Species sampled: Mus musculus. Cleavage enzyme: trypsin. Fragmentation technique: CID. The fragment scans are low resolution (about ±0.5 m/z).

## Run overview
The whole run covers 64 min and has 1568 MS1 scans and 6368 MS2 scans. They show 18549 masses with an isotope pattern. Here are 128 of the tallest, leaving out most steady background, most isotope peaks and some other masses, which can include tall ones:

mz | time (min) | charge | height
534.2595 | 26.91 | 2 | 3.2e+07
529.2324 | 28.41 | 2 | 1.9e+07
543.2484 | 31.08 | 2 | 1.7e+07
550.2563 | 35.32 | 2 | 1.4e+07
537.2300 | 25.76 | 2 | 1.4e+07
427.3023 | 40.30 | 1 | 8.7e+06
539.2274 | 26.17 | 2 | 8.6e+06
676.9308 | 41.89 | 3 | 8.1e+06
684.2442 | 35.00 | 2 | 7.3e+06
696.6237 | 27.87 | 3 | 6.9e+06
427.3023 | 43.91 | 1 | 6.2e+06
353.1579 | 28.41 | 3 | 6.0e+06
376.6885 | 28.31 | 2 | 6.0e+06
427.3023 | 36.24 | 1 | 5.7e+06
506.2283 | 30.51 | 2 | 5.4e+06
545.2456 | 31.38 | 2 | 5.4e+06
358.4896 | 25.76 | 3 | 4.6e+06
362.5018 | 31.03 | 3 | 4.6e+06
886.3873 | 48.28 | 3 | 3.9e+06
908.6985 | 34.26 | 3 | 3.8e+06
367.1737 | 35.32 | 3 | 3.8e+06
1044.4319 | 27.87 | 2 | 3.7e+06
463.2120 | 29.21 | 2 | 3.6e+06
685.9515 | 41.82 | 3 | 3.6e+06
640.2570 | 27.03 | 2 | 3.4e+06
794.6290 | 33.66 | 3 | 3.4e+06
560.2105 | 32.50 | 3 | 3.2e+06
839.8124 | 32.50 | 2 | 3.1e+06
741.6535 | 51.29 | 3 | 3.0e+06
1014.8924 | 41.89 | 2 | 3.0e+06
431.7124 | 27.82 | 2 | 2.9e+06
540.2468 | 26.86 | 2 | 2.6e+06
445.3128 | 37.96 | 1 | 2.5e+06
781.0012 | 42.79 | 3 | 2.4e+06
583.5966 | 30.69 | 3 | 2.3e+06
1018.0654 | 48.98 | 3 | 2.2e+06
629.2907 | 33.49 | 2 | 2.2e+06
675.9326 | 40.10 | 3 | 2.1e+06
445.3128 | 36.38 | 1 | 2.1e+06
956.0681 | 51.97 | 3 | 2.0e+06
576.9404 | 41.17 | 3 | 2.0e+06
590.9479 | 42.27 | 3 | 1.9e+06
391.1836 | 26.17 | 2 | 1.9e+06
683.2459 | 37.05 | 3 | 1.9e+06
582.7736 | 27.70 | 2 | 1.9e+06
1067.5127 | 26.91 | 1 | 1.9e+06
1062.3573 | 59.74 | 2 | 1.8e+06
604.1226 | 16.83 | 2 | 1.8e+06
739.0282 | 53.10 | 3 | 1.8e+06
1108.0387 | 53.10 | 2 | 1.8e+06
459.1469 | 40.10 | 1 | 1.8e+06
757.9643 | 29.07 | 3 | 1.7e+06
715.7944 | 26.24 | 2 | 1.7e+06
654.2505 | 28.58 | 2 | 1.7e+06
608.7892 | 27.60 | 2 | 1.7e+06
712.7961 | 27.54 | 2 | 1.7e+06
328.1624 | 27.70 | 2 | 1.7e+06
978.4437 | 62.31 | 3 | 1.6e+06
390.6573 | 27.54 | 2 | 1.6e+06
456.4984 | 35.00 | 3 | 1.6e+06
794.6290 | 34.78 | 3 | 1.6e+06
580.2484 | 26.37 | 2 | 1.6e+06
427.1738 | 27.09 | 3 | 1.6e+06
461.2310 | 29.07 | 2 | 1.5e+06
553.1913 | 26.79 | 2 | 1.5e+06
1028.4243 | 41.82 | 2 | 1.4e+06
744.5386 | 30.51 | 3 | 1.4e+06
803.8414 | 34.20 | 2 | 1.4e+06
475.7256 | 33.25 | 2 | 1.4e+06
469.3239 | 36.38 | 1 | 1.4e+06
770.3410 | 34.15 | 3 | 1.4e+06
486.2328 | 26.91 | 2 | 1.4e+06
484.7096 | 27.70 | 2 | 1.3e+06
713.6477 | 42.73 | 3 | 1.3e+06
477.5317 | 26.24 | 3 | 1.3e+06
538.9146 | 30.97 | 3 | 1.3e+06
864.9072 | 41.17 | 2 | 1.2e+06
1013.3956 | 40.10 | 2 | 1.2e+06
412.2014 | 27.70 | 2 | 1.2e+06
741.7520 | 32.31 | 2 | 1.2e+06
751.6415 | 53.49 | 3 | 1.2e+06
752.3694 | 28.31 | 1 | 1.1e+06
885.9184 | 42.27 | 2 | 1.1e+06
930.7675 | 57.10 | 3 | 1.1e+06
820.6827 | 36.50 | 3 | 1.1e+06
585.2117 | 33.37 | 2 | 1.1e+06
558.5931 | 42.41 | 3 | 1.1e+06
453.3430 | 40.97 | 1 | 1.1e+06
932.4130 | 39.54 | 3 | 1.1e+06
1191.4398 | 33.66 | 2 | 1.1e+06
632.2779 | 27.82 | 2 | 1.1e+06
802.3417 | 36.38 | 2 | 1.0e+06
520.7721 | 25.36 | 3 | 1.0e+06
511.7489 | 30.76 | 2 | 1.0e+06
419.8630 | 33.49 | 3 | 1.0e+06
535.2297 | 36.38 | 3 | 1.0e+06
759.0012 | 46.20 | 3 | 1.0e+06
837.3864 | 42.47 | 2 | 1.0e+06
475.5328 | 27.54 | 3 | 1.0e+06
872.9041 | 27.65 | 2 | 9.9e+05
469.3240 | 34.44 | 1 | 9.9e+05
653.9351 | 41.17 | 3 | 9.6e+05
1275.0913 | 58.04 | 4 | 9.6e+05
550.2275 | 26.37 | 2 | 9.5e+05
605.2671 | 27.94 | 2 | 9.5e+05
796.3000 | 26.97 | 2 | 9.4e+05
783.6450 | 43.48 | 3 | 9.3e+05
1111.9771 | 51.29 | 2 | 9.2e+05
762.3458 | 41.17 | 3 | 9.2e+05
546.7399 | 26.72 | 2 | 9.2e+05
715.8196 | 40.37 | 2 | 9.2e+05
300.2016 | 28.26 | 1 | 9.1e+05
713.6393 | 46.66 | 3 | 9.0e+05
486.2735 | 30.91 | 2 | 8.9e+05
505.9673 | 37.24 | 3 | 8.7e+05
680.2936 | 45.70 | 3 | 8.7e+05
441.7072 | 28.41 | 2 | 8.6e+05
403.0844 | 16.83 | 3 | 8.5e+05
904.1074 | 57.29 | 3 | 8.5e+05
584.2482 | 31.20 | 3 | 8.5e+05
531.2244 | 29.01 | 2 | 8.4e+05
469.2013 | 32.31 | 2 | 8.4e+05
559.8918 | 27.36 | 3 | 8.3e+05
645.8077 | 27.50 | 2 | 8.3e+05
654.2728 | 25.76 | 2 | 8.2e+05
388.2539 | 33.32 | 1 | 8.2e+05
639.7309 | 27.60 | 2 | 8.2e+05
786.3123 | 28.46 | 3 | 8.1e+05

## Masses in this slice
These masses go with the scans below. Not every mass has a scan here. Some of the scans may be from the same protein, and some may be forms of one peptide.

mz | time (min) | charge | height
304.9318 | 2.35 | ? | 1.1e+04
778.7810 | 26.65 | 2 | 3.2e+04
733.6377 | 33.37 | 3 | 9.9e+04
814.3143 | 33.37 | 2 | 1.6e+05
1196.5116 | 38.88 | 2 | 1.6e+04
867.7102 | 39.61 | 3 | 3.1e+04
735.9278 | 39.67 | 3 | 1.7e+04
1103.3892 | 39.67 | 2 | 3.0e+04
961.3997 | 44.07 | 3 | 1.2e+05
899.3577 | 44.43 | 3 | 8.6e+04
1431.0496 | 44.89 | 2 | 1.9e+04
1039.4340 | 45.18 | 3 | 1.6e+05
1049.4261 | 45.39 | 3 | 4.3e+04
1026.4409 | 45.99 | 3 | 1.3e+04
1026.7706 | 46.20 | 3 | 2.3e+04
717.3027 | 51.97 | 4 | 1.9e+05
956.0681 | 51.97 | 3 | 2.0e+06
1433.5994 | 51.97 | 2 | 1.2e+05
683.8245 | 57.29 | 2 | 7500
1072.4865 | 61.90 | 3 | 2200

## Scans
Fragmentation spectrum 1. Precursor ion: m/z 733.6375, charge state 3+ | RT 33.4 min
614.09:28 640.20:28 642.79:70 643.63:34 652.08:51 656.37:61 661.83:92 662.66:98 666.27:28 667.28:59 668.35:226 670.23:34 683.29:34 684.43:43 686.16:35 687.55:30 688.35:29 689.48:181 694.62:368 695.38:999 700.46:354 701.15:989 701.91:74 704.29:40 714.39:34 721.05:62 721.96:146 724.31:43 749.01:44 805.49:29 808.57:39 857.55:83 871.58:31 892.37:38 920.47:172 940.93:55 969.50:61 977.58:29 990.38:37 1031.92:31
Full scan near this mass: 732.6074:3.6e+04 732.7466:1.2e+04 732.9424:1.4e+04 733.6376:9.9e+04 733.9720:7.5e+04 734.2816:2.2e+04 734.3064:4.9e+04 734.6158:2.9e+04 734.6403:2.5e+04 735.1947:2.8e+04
Suggested sequence: FNGS(ph)SEDASQETVSKPS(ph)LR, probability 25%; or FNGS(ph)SEDASQETVS(ph)KPSLR, probability 20%; or FNGS(ph)SEDAS(ph)QETVSKPSLR, probability 15%; or FNGS(ph)SEDASQET(ph)VSKPSLR, probability 10%; or something unlisted, probability 30%
Same sequence; the site is what is uncertain.
What each peak is for the leading candidate:
614.09 28 n/a
640.20 28 n/a
642.79 70 n/a
643.63 34 n/a
652.08 51 n/a
656.37 61 y11++
661.83 92 n/a
662.66 98 n/a
666.27 28 n/a
667.28 59 n/a
668.35 226 n/a
670.23 34 n/a
683.29 34 n/a
684.43 43 n/a
686.16 35 n/a
687.55 30 n/a
688.35 29 n/a
689.48 181 n/a
694.62 368 n/a
695.38 999 n/a
700.46 354 n/a
701.15 989 precursor-H3PO4+++
701.91 74 n/a
704.29 40 n/a
714.39 34 n/a
721.05 62 n/a
721.96 146 n/a
724.31 43 n/a
749.01 44 n/a
805.49 29 n/a
808.57 39 n/a
857.55 83 y15++
871.58 31 n/a
892.37 38 n/a
920.47 172 y17-H3PO4++
940.93 55 y16++
969.50 61 y17++
977.58 29 n/a
990.38 37 n/a
1031.92 31 n/a

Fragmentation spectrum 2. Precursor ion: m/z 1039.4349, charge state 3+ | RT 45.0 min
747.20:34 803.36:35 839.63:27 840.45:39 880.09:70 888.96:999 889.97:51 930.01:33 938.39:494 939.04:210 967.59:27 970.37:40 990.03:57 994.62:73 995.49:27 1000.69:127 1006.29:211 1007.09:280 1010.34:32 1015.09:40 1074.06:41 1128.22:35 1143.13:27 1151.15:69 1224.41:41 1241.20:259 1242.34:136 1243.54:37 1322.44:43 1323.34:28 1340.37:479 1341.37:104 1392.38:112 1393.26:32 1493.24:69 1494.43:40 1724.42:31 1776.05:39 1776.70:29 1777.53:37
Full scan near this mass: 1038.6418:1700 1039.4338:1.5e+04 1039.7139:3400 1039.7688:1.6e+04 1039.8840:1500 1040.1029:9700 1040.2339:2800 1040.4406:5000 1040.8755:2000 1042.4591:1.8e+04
Suggested sequence: NKDS(ph)ASDTASAIVPSVT(ph)PSVDSDDESFSK, probability 10%; or NKDS(ph)ASDTASAIVPSVTPS(ph)VDSDDESFSK, probability 10%; or NKDSAS(ph)DTASAIVPSVT(ph)PSVDSDDESFSK, probability 10%; or NKDSAS(ph)DTASAIVPSVTPS(ph)VDSDDESFSK, probability 10%; or something unlisted, probability 60%
Same sequence; the site is what is uncertain.
What each peak is for the leading candidate:
747.20 34 y13++
803.36 35 n/a
839.63 27 y16-H3PO4++
840.45 39 n/a
880.09 70 n/a
888.96 999 y16++
889.97 51 n/a
930.01 33 n/a
938.39 494 y17++
939.04 210 n/a
967.59 27 n/a
970.37 40 n/a
990.03 57 n/a
994.62 73 n/a
995.49 27 n/a
1000.69 127 n/a
1006.29 211 n/a
1007.09 280 precursor-H3PO4+++
1010.34 32 n/a
1015.09 40 n/a
1074.06 41 y20++
1128.22 35 n/a
1143.13 27 n/a
1151.15 69 n/a
1224.41 41 b12-NH3
1241.20 259 b12
1242.34 136 n/a
1243.54 37 n/a
1322.44 43 b13-H2O
1323.34 28 n/a
1340.37 479 b13
1341.37 104 b13 isotope
1392.38 112 n/a
1393.26 32 n/a
1493.24 69 y13
1494.43 40 n/a
1724.42 31 n/a
1776.05 39 n/a
1776.70 29 y16
1777.53 37 y17-H3PO4

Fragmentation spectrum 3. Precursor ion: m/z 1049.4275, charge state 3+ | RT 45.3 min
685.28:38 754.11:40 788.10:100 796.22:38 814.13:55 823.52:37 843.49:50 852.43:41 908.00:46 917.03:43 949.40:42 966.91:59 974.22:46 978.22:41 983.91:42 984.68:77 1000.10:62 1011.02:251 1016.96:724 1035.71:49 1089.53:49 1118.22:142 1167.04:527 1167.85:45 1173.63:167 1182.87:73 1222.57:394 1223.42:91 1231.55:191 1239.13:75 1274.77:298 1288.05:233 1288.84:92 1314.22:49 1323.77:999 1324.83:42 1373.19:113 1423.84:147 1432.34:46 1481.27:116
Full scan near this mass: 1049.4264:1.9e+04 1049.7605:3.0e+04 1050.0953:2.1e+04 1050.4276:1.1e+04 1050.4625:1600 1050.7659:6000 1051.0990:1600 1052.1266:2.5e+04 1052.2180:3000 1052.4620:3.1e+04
Suggested sequence: GQDTVAIEGFT(ph)DEENIES(ph)GGEGQYRER, probability 60%; or GQDTVAIEGFT(ph)DEENIESGGEGQY(ph)RER, probability 30%; or something unlisted, probability 10%
Same sequence; the site is what is uncertain.
What each peak is for the leading candidate:
685.28 38 b7
754.11 40 n/a
788.10 100 y13++
796.22 38 n/a
814.13 55 n/a
823.52 37 n/a
843.49 50 n/a
852.43 41 y14++
908.00 46 y15-H2O++
917.03 43 n/a
949.40 42 n/a
966.91 59 n/a
974.22 46 n/a
978.22 41 n/a
983.91 42 n/a
984.68 77 n/a
1000.10 62 n/a
1011.02 251 n/a
1016.96 724 precursor-H3PO4+++
1035.71 49 n/a
1089.53 49 y18-H3PO4++
1118.22 142 y19-H3PO4++
1167.04 527 y19++
1167.85 45 n/a
1173.63 167 n/a
1182.87 73 n/a
1222.57 394 y20-H2O++
1223.42 91 n/a
1231.55 191 y20++
1239.13 75 y21-H3PO4++
1274.77 298 y22-H3PO4++
1288.05 233 y21++
1288.84 92 n/a
1314.22 49 n/a
1323.77 999 y22++
1324.83 42 n/a
1373.19 113 y23++ or b25-H3PO4++
1423.84 147 y24++
1432.34 46 y25-H3PO4++
1481.27 116 y25++

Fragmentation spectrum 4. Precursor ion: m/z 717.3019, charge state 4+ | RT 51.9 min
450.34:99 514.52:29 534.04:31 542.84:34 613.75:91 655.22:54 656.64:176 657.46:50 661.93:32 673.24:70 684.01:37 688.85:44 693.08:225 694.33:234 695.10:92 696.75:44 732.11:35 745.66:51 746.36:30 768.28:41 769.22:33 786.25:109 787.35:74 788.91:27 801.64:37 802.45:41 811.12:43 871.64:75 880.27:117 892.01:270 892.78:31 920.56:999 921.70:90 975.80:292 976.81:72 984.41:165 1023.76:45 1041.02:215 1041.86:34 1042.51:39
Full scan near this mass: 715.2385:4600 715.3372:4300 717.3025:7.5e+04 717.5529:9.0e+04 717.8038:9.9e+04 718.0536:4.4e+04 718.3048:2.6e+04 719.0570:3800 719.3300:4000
Suggested sequence: VQSGMGLILQGYES(ph)GS(ph)EEEGEIHEK, probability 90%
What each peak is:
450.34 99 b9++
514.52 29 n/a
534.04 31 n/a
542.84 34 n/a
613.75 91 y15+++ or y11-H3PO4++
655.22 54 n/a
656.64 176 y16+++
657.46 50 n/a
661.93 32 n/a
673.24 70 b7
684.01 37 n/a
688.85 44 n/a
693.08 225 precursor-H3PO4++++
694.33 234 y6-H2O or y17+++
695.10 92 n/a
696.75 44 y12-H3PO4++
732.11 35 n/a
745.66 51 y12++
746.36 30 n/a
768.28 41 b8-H2O
769.22 33 n/a
786.25 109 b8
787.35 74 n/a
788.91 27 n/a
801.64 37 n/a
802.45 41 n/a
811.12 43 n/a
871.64 75 n/a
880.27 117 y23+++
892.01 270 y14++
892.78 31 n/a
920.56 999 y15++
921.70 90 n/a
975.80 292 y16-NH3++ or y16-H2O++
976.81 72 n/a
984.41 165 y16++
1023.76 45 n/a
1041.02 215 y17++
1041.86 34 n/a
1042.51 39 n/a

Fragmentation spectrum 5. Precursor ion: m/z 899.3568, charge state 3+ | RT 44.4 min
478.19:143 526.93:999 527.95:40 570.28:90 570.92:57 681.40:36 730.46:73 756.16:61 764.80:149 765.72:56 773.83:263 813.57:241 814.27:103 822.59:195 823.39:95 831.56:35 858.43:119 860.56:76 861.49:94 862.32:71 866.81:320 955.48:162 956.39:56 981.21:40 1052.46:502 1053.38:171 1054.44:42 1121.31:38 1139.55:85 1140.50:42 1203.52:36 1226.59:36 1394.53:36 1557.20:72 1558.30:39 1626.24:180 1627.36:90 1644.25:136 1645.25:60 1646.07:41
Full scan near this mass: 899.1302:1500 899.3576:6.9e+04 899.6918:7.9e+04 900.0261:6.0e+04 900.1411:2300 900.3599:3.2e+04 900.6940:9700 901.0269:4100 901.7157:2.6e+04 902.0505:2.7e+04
Suggested sequence: NRS(ph)PSDS(ph)DMEDYSPPPSLSEVAR, probability 40%; or NRS(ph)PS(ph)DSDMEDYSPPPSLSEVAR, probability 35%; or NRSPS(ph)DS(ph)DMEDYSPPPSLSEVAR, probability 15%
Same sequence; the site is what is uncertain.
What each peak is for the leading candidate:
478.19 143 y9++
526.93 999 y10++ or b9-H3PO4++
527.95 40 n/a
570.28 90 y11++
570.92 57 n/a
681.40 36 n/a
730.46 73 b12-H3PO4++
756.16 61 n/a
764.80 149 y14-H2O++
765.72 56 n/a
773.83 263 y14++ or b13-H3PO4++
813.57 241 b13-H2O++
814.27 103 n/a
822.59 195 b13++ or b14-H3PO4++
823.39 95 n/a
831.56 35 n/a
858.43 119 y8
860.56 76 n/a
861.49 94 y22+++
862.32 71 n/a
866.81 320 precursor-H3PO4+++
955.48 162 y9
956.39 56 y9 isotope
981.21 40 n/a
1052.46 502 y10
1053.38 171 y10 isotope
1054.44 42 n/a
1121.31 38 n/a
1139.55 85 y11
1140.50 42 y11 isotope
1203.52 36 n/a
1226.59 36 n/a
1394.53 36 n/a
1557.20 72 n/a
1558.30 39 n/a
1626.24 180 n/a
1627.36 90 n/a
1644.25 136 n/a
1645.25 60 n/a
1646.07 41 n/a

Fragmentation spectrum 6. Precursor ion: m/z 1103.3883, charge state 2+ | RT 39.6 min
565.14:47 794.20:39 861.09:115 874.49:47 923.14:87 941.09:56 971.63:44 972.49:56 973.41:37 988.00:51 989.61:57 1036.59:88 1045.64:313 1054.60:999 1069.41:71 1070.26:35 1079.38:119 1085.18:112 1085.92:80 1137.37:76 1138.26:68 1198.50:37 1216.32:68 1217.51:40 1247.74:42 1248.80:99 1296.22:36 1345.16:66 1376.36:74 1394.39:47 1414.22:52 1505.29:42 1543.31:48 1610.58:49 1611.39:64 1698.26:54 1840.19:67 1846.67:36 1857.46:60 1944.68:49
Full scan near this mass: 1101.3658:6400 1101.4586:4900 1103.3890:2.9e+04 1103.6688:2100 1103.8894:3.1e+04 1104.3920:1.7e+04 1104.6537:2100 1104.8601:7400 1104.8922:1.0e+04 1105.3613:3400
Suggested sequence: MDDFSSEEQFES(ph)ESESKD, probability 85%; or MDDFSSEEQFESES(ph)ESKD, probability 10%
Same sequence; the site is what is uncertain.
What each peak is for the leading candidate:
565.14 47 y5
794.20 39 b7-H2O
861.09 115 y7
874.49 47 n/a
923.14 87 b8-H2O
941.09 56 b8
971.63 44 n/a
972.49 56 n/a
973.41 37 n/a
988.00 51 b17-H3PO4++
989.61 57 n/a
1036.59 88 b17++
1045.64 313 n/a
1054.60 999 precursor-H3PO4++
1069.41 71 b9
1070.26 35 b9 isotope
1079.38 119 n/a
1085.18 112 n/a
1085.92 80 n/a
1137.37 76 y9
1138.26 68 y9 isotope
1198.50 37 b10-H2O
1216.32 68 b10
1217.51 40 b10 isotope
1247.74 42 n/a
1248.80 99 n/a
1296.22 36 y11-H3PO4
1345.16 66 n/a
1376.36 74 y11-H2O
1394.39 47 y11
1414.22 52 b12-H3PO4
1505.29 42 y12-H2O
1543.31 48 b13-H3PO4
1610.58 49 y13
1611.39 64 n/a
1698.26 54 n/a
1840.19 67 n/a
1846.67 36 b16-H3PO4
1857.46 60 b15
1944.68 49 b16

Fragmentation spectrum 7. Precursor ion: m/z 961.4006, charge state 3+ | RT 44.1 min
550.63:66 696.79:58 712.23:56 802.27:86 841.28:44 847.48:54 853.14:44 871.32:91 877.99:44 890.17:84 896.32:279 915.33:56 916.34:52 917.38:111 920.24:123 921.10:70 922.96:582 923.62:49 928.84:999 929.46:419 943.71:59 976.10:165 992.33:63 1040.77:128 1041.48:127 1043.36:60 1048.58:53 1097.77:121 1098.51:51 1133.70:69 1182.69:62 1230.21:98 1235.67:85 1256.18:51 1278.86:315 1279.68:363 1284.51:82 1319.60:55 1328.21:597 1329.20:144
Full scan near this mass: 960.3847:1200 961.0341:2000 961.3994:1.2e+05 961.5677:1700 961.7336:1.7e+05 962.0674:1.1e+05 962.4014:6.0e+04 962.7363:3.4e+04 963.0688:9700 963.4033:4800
Relative to scan 4, the neutral mass is about 16.00 Da heavier. Recurring here: that scan's y15++ and y17++. Moved by the same mass: scan 4's b8 to 802.27.
Suggested sequence: VQSGM(ox)GLILQGYES(ph)GS(ph)EEEGEIHEK, probability 65%; or VQSGM(ox)GLILQGY(ph)ES(ph)GSEEEGEIHEK, probability 15%; or VQSGM(ox)GLILQGY(ph)ESGS(ph)EEEGEIHEK, probability 15%
Same sequence; the site is what is uncertain.
What each peak is for the leading candidate:
550.63 66 n/a
696.79 58 n/a
712.23 56 y6
802.27 86 b8
841.28 44 y7
847.48 54 n/a
853.14 44 n/a
871.32 91 y15-H3PO4++
877.99 44 n/a
890.17 84 n/a
896.32 279 n/a
915.33 56 b9
916.34 52 n/a
917.38 111 n/a
920.24 123 y15++
921.10 70 n/a
922.96 582 n/a
923.62 49 n/a
928.84 999 precursor-H3PO4+++
929.46 419 n/a
943.71 59 n/a
976.10 165 n/a
992.33 63 n/a
1040.77 128 y17++
1041.48 127 n/a
1043.36 60 b10
1048.58 53 y18-H3PO4++
1097.77 121 y18++
1098.51 51 n/a
1133.70 69 y20-H3PO4++
1182.69 62 y20++
1230.21 98 n/a
1235.67 85 b22++ or y22-H3PO4++
1256.18 51 y21++
1278.86 315 n/a
1279.68 363 n/a
1284.51 82 y22++
1319.60 55 n/a
1328.21 597 y23++
1329.20 144 n/a

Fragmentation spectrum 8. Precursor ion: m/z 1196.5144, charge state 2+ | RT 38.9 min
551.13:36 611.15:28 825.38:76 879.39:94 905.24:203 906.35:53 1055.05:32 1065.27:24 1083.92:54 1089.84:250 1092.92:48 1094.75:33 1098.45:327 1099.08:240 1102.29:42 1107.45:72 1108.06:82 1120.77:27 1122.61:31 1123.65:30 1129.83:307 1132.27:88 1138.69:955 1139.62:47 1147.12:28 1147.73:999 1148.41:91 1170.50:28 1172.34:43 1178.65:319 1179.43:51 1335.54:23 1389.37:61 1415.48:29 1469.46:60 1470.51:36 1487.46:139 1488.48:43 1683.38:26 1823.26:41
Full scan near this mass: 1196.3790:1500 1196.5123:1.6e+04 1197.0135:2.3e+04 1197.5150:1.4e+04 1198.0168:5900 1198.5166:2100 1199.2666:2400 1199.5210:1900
Suggested sequence: (pyro)-QGGRC(cam)S(ph)PVPGLSSS(ph)PSGSPLHGK, probability 30%; or (pyro)-QGGRC(cam)SPVPGLSS(ph)S(ph)PSGSPLHGK, probability 10%; or (pyro)-QGGRC(cam)S(ph)PVPGLSSSPSGS(ph)PLHGK, probability 10%; or (pyro)-QGGRC(cam)SPVPGLSSS(ph)PSGS(ph)PLHGK, probability 10%; or something unlisted, probability 40%
Same sequence; the site is what is uncertain.
What each peak is for the leading candidate:
551.13 36 y5
611.15 28 b6-H3PO4
825.38 76 n/a
879.39 94 y9
905.24 203 b8
906.35 53 b8 isotope
1055.05 32 n/a
1065.27 24 n/a
1083.92 54 y20++
1089.84 250 n/a
1092.92 48 n/a
1094.75 33 n/a
1098.45 327 n/a
1099.08 240 n/a
1102.29 42 n/a
1107.45 72 n/a
1108.06 82 n/a
1120.77 27 n/a
1122.61 31 y12-H3PO4
1123.65 30 n/a
1129.83 307 n/a
1132.27 88 y22-H2O++ or y22-NH3++
1138.69 955 n/a
1139.62 47 n/a
1147.12 28 n/a
1147.73 999 precursor-H3PO4++
1148.41 91 n/a
1170.50 28 n/a
1172.34 43 b11
1178.65 319 n/a
1179.43 51 n/a
1335.54 23 n/a
1389.37 61 n/a
1415.48 29 b14-H3PO4
1469.46 60 y15-H2O
1470.51 36 n/a
1487.46 139 y15
1488.48 43 n/a
1683.38 26 n/a
1823.26 41 n/a

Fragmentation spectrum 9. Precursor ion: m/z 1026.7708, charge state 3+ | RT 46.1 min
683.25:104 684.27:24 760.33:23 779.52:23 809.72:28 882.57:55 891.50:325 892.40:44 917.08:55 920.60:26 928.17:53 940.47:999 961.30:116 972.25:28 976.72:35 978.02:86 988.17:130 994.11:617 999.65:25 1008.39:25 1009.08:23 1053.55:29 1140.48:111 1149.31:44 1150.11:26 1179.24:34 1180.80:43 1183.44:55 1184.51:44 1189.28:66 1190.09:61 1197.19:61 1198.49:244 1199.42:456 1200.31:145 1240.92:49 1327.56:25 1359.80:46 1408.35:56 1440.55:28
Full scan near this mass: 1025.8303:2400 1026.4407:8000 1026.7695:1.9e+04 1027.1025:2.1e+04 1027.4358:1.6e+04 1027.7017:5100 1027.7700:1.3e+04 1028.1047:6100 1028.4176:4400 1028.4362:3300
Suggested sequence: VVGGREN(deam)GSDNLPPS(ph)PGS(ph)GDQTLPDHAPF, probability 85%; or something unlisted, probability 15%
What each peak is:
683.25 104 y6
684.27 24 y6 isotope
760.33 23 n/a
779.52 23 n/a
809.72 28 n/a
882.57 55 n/a
891.50 325 y17-H3PO4++ or y16++
892.40 44 n/a
917.08 55 n/a
920.60 26 n/a
928.17 53 n/a
940.47 999 y17++
961.30 116 n/a
972.25 28 b10
976.72 35 n/a
978.02 86 n/a
988.17 130 n/a
994.11 617 precursor-H3PO4+++
999.65 25 n/a
1008.39 25 y9-NH3
1009.08 23 n/a
1053.55 29 n/a
1140.48 111 y10
1149.31 44 b23-H3PO4++
1150.11 26 n/a
1179.24 34 n/a
1180.80 43 n/a
1183.44 55 y22++
1184.51 44 n/a
1189.28 66 n/a
1190.09 61 n/a
1197.19 61 n/a
1198.49 244 b23++
1199.42 456 b12
1200.31 145 b12 isotope
1240.92 49 y23++
1327.56 25 n/a
1359.80 46 b27-H3PO4++
1408.35 56 n/a
1440.55 28 y27++

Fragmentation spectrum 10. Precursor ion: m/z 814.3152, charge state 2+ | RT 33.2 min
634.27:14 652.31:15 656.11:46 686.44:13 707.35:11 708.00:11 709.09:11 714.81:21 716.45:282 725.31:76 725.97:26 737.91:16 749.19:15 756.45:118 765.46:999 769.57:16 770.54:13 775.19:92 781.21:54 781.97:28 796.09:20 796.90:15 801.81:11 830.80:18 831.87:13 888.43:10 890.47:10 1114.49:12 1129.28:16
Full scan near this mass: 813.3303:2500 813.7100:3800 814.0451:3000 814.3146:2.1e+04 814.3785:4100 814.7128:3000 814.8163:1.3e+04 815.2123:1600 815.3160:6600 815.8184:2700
Suggested sequence: TGMGS(ph)GS(ph)AGKEGGPFK, probability 75%; or T(ph)GMGSGS(ph)AGKEGGPFK, probability 10%; or something unlisted, probability 15%
Same sequence; the site is what is uncertain.
What each peak is for the leading candidate:
634.27 14 n/a
652.31 15 n/a
656.11 46 n/a
686.44 13 n/a
707.35 11 n/a
708.00 11 n/a
709.09 11 n/a
714.81 21 y15-H3PO4++
716.45 282 n/a
725.31 76 n/a
725.97 26 n/a
737.91 16 n/a
749.19 15 n/a
756.45 118 n/a
765.46 999 precursor-H3PO4++
769.57 16 n/a
770.54 13 n/a
775.19 92 n/a
781.21 54 a8
781.97 28 n/a
796.09 20 n/a
796.90 15 n/a
801.81 11 n/a
830.80 18 n/a
831.87 13 n/a
888.43 10 n/a
890.47 10 n/a
1114.49 12 n/a
1129.28 16 n/a

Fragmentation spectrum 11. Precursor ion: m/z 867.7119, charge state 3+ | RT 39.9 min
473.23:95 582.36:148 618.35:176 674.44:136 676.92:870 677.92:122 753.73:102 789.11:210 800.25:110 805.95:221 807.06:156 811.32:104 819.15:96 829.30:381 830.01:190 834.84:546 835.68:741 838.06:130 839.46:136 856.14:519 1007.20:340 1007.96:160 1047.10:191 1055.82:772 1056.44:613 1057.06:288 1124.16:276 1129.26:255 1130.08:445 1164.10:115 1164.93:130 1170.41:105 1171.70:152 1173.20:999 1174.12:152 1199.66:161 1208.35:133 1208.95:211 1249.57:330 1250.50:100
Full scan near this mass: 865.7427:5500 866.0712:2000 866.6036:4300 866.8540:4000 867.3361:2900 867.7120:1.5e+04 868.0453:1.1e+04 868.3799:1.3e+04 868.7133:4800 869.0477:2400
Suggested sequence: NAASFPLRS(ph)PQPVC(cam)S(ph)PAGSDGTPK, probability 80%; or something unlisted, probability 20%
What each peak is:
473.23 95 b5-H2O
582.36 148 n/a
618.35 176 n/a
674.44 136 n/a
676.92 870 y13++
677.92 122 n/a
753.73 102 n/a
789.11 210 n/a
800.25 110 n/a
805.95 221 n/a
807.06 156 n/a
811.32 104 y9-H2O
819.15 96 n/a
829.30 381 y9
830.01 190 y23+++
834.84 546 precursor-H3PO4+++
835.68 741 n/a
838.06 130 b15-H3PO4++
839.46 136 b8-H2O
856.14 519 n/a
1007.20 340 y19-H3PO4++ or y18++
1007.96 160 n/a
1047.10 191 y19-H2O++
1055.82 772 y19++
1056.44 613 n/a
1057.06 288 n/a
1124.16 276 y21-H3PO4++
1129.26 255 b21++
1130.08 445 n/a
1164.10 115 y21-H2O++
1164.93 130 n/a
1170.41 105 n/a
1171.70 152 n/a
1173.20 999 y21++
1174.12 152 n/a
1199.66 161 y22-H2O++
1208.35 133 n/a
1208.95 211 y22++
1249.57 330 b11
1250.50 100 b11 isotope

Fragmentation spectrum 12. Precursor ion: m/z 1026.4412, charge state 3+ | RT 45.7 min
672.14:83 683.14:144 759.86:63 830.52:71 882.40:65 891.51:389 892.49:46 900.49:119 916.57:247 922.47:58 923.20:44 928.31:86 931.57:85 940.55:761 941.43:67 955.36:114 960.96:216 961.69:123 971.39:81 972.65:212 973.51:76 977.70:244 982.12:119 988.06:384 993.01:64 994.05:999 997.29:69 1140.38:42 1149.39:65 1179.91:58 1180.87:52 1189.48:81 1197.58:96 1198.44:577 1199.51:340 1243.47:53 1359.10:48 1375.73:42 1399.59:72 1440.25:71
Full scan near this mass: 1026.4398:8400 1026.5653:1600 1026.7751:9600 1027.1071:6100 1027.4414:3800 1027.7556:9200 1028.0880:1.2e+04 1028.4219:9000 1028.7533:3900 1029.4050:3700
Compared with scan 9, the neutral mass is about 0.99 Da lighter. Shared peaks include that scan's y6, y10, y17++ and y27++.
Suggested sequence: VVGGRENGSDNLPPS(ph)PGS(ph)GDQTLPDHAPF, probability 65%; or VVGGRENGSDNLPPS(ph)PGSGDQT(ph)LPDHAPF, probability 20%; or something unlisted, probability 15%
Same sequence; the site is what is uncertain.
What each peak is for the leading candidate:
672.14 83 n/a
683.14 144 y6
759.86 63 y14++
830.52 71 n/a
882.40 65 n/a
891.51 389 y17-H3PO4++ or y16++
892.49 46 n/a
900.49 119 n/a
916.57 247 n/a
922.47 58 y25+++
923.20 44 n/a
928.31 86 n/a
931.57 85 n/a
940.55 761 y17++
941.43 67 n/a
955.36 114 n/a
960.96 216 n/a
961.69 123 n/a
971.39 81 b10
972.65 212 n/a
973.51 76 n/a
977.70 244 b20-H3PO4++
982.12 119 n/a
988.06 384 n/a
993.01 64 n/a
994.05 999 precursor-H3PO4+++
997.29 69 n/a
1140.38 42 y10
1149.39 65 b23-H3PO4++
1179.91 58 n/a
1180.87 52 n/a
1189.48 81 b23-NH3++ or b23-H2O++
1197.58 96 y11 or b24-H3PO4++
1198.44 577 b12 or b23++
1199.51 340 n/a
1243.47 53 n/a
1359.10 48 b27-H3PO4++
1375.73 42 n/a
1399.59 72 n/a
1440.25 71 y27++

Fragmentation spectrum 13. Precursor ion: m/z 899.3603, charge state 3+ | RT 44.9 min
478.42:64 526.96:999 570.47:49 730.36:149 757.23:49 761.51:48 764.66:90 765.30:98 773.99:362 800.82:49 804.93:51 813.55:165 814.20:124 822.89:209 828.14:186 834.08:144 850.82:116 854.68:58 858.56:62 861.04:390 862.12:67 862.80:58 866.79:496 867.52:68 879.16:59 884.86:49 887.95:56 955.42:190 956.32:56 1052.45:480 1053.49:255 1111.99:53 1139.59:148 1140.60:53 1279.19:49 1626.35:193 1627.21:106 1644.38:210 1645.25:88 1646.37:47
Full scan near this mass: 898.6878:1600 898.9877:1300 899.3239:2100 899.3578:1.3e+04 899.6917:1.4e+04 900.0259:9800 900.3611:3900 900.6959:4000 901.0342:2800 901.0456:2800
Suggested sequence: NRS(ph)PSDS(ph)DMEDYSPPPSLSEVAR, probability 40%; or NRS(ph)PS(ph)DSDMEDYSPPPSLSEVAR, probability 30%; or NRSPS(ph)DS(ph)DMEDYSPPPSLSEVAR, probability 10%; or something unlisted, probability 20%
Same sequence; the site is what is uncertain.
What each peak is for the leading candidate:
478.42 64 y9++
526.96 999 y10++ or b9-H3PO4++
570.47 49 y11++
730.36 149 b12-H3PO4++
757.23 49 n/a
761.51 48 y7
764.66 90 n/a
765.30 98 y14-NH3++ or y14-H2O++
773.99 362 y14++
800.82 49 n/a
804.93 51 n/a
813.55 165 b13-H2O++
814.20 124 n/a
822.89 209 b13++
828.14 186 n/a
834.08 144 n/a
850.82 116 n/a
854.68 58 n/a
858.56 62 y8
861.04 390 n/a
862.12 67 n/a
862.80 58 n/a
866.79 496 precursor-H3PO4+++
867.52 68 n/a
879.16 59 n/a
884.86 49 n/a
887.95 56 y16-H2O++
955.42 190 y9
956.32 56 y9 isotope
1052.45 480 y10
1053.49 255 y10 isotope
1111.99 53 b19++
1139.59 148 y11
1140.60 53 y11 isotope
1279.19 49 b10
1626.35 193 b13-H2O
1627.21 106 b13-H2O isotope
1644.38 210 b13
1645.25 88 b13 isotope
1646.37 47 n/a

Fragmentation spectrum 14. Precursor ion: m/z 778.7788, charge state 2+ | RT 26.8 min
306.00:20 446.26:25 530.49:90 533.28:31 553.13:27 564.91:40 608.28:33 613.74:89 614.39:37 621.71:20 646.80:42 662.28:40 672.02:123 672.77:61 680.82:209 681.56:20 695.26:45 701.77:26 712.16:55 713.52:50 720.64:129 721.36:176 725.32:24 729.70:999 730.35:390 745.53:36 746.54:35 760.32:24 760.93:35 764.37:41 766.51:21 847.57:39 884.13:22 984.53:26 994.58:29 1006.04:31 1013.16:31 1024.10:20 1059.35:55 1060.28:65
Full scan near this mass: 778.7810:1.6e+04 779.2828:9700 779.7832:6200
Suggested sequence: S(ph)YS(ph)PDGKESPSDK, probability 98%
What each peak is:
306.00 20 n/a
446.26 25 y4
530.49 90 y10++
533.28 31 y5
553.13 27 n/a
564.91 40 y11-H3PO4++
608.28 33 n/a
613.74 89 y11++
614.39 37 n/a
621.71 20 n/a
646.80 42 n/a
662.28 40 y6
672.02 123 n/a
672.77 61 n/a
680.82 209 n/a
681.56 20 n/a
695.26 45 y12++
701.77 26 n/a
712.16 55 n/a
713.52 50 n/a
720.64 129 n/a
721.36 176 n/a
725.32 24 n/a
729.70 999 precursor-H3PO4++
730.35 390 n/a
745.53 36 n/a
746.54 35 n/a
760.32 24 n/a
760.93 35 n/a
764.37 41 n/a
766.51 21 n/a
847.57 39 y8
884.13 22 n/a
984.53 26 n/a
994.58 29 n/a
1006.04 31 n/a
1013.16 31 b9-H3PO4
1024.10 20 b8
1059.35 55 y10
1060.28 65 n/a

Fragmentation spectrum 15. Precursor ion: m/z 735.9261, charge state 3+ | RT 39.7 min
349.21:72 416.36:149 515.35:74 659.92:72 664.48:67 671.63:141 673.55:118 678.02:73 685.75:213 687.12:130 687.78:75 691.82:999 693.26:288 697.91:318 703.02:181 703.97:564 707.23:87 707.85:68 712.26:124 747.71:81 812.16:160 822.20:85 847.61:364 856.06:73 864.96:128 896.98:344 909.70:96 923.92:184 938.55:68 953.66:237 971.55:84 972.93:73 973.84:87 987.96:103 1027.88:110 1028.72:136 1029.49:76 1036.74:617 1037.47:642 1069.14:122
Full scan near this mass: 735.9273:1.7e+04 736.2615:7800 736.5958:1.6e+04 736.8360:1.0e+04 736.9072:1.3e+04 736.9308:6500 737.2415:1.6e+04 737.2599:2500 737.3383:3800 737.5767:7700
Suggested sequence: MDDFSSEEQFES(ph)ESESKD, probability 65%; or MDDFSSEEQFESES(ph)ESKD, probability 20%; or something unlisted, probability 15%
Same sequence; the site is what is uncertain.
What each peak is for the leading candidate:
349.21 72 y3
416.36 149 n/a
515.35 74 n/a
659.92 72 n/a
664.48 67 b11-H2O++
671.63 141 n/a
673.55 118 b11++
678.02 73 n/a
685.75 213 n/a
687.12 130 n/a
687.78 75 n/a
691.82 999 n/a
693.26 288 n/a
697.91 318 y11++
703.02 181 n/a
703.97 564 n/a
707.23 87 n/a
707.85 68 b12-H3PO4++
712.26 124 n/a
747.71 81 b12-H2O++
812.16 160 b7
822.20 85 n/a
847.61 364 n/a
856.06 73 b14-H2O++
864.96 128 b14++
896.98 344 n/a
909.70 96 n/a
923.92 184 b16-H3PO4++
938.55 68 n/a
953.66 237 n/a
971.55 84 y16-H2O++
972.93 73 b16++
973.84 87 n/a
987.96 103 b17-H3PO4++
1027.88 110 b17-H2O++
1028.72 136 n/a
1029.49 76 n/a
1036.74 617 b17++
1037.47 642 n/a
1069.14 122 n/a

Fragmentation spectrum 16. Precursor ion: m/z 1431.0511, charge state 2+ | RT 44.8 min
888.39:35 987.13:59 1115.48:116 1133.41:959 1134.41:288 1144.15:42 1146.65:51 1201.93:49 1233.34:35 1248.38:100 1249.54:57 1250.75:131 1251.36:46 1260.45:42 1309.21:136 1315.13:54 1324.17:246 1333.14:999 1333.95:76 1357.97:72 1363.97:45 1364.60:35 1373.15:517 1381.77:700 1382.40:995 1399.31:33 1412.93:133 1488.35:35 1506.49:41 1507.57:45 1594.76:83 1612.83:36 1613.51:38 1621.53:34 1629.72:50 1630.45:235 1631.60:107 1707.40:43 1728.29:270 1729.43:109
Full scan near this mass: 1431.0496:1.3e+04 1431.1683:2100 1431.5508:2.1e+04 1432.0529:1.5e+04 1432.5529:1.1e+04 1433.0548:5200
Suggested sequence: TLEQLS(ph)SFS(ph)SDEEDPGSC(cam)GHDIYK, probability 20%; or TLEQLS(ph)SFSS(ph)DEEDPGSC(cam)GHDIYK, probability 15%; or TLEQLSSFS(ph)S(ph)DEEDPGSC(cam)GHDIYK, probability 15%; or TLEQLSS(ph)FS(ph)SDEEDPGSC(cam)GHDIYK, probability 15%; or something unlisted, probability 35%
Same sequence; the site is what is uncertain.
What each peak is for the leading candidate:
888.39 35 b8-H3PO4
987.13 59 n/a
1115.48 116 y10-H2O
1133.41 959 y10
1134.41 288 y10 isotope
1144.15 42 n/a
1146.65 51 n/a
1201.93 49 n/a
1233.34 35 n/a
1248.38 100 y11
1249.54 57 y11 isotope
1250.75 131 n/a
1251.36 46 n/a
1260.45 42 n/a
1309.21 136 b23-H3PO4++
1315.13 54 n/a
1324.17 246 y22++
1333.14 999 n/a
1333.95 76 n/a
1357.97 72 n/a
1363.97 45 n/a
1364.60 35 n/a
1373.15 517 n/a
1381.77 700 n/a
1382.40 995 precursor-H3PO4++
1399.31 33 n/a
1412.93 133 n/a
1488.35 35 y13-H2O
1506.49 41 y13
1507.57 45 y13 isotope
1594.76 83 n/a
1612.83 36 n/a
1613.51 38 b13
1621.53 34 y14
1629.72 50 n/a
1630.45 235 b14-H3PO4
1631.60 107 b14-H3PO4 isotope
1707.40 43 n/a
1728.29 270 b14
1729.43 109 b14 isotope

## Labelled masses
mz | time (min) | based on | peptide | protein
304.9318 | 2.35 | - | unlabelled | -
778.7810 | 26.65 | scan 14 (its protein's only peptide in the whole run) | S(ph)YS(ph)PDGKESPSDK | Matr3 (rests on one peptide)
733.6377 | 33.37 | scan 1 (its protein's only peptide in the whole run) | FNGS(ph)SEDASQETVSKPS(ph)LR (only a guess) | Mcm6, if the peptide is right (rests on one peptide)
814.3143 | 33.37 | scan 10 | TGMGS(ph)GS(ph)AGKEGGPFK (site uncertain) | C2cd5
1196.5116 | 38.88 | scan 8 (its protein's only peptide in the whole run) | (pyro)-QGGRC(cam)S(ph)PVPGLSSS(ph)PSGSPLHGK (only a guess) | Bcas3, if the peptide is right (rests on one peptide)
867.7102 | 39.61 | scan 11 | NAASFPLRS(ph)PQPVC(cam)S(ph)PAGSDGTPK (uncertain) | Nipbl, if the peptide is right
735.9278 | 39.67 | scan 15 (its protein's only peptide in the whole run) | MDDFSSEEQFES(ph)ESESKD (site uncertain) | Adam2 (rests on one peptide)
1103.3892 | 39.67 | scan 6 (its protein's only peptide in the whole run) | MDDFSSEEQFES(ph)ESESKD (site uncertain) | Adam2 (rests on one peptide)
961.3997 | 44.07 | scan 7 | VQSGM(ox)GLILQGYES(ph)GS(ph)EEEGEIHEK (site uncertain) | Prp4k
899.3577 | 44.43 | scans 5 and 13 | NRS(ph)PSDS(ph)DMEDYSPPPSLSEVAR (site uncertain) | Nipbl
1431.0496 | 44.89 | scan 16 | TLEQLS(ph)SFS(ph)SDEEDPGSC(cam)GHDIYK (only a guess) | Qser1, if the peptide is right
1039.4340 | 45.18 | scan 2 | NKDS(ph)ASDTASAIVPSVT(ph)PSVDSDDESFSK (only a guess) | Rab11fip1, if the peptide is right
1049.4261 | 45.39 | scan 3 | GQDTVAIEGFT(ph)DEENIES(ph)GGEGQYRER (site uncertain) | Qser1
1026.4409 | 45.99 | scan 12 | VVGGRENGSDNLPPS(ph)PGS(ph)GDQTLPDHAPF (site uncertain) | Tpd52l2
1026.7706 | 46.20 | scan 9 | VVGGREN(deam)GSDNLPPS(ph)PGS(ph)GDQTLPDHAPF | Tpd52l2
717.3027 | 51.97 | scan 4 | VQSGMGLILQGYES(ph)GS(ph)EEEGEIHEK | Prp4k
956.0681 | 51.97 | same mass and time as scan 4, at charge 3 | VQSGMGLILQGYES(ph)GS(ph)EEEGEIHEK | Prp4k
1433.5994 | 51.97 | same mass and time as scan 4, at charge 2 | VQSGMGLILQGYES(ph)GS(ph)EEEGEIHEK | Prp4k
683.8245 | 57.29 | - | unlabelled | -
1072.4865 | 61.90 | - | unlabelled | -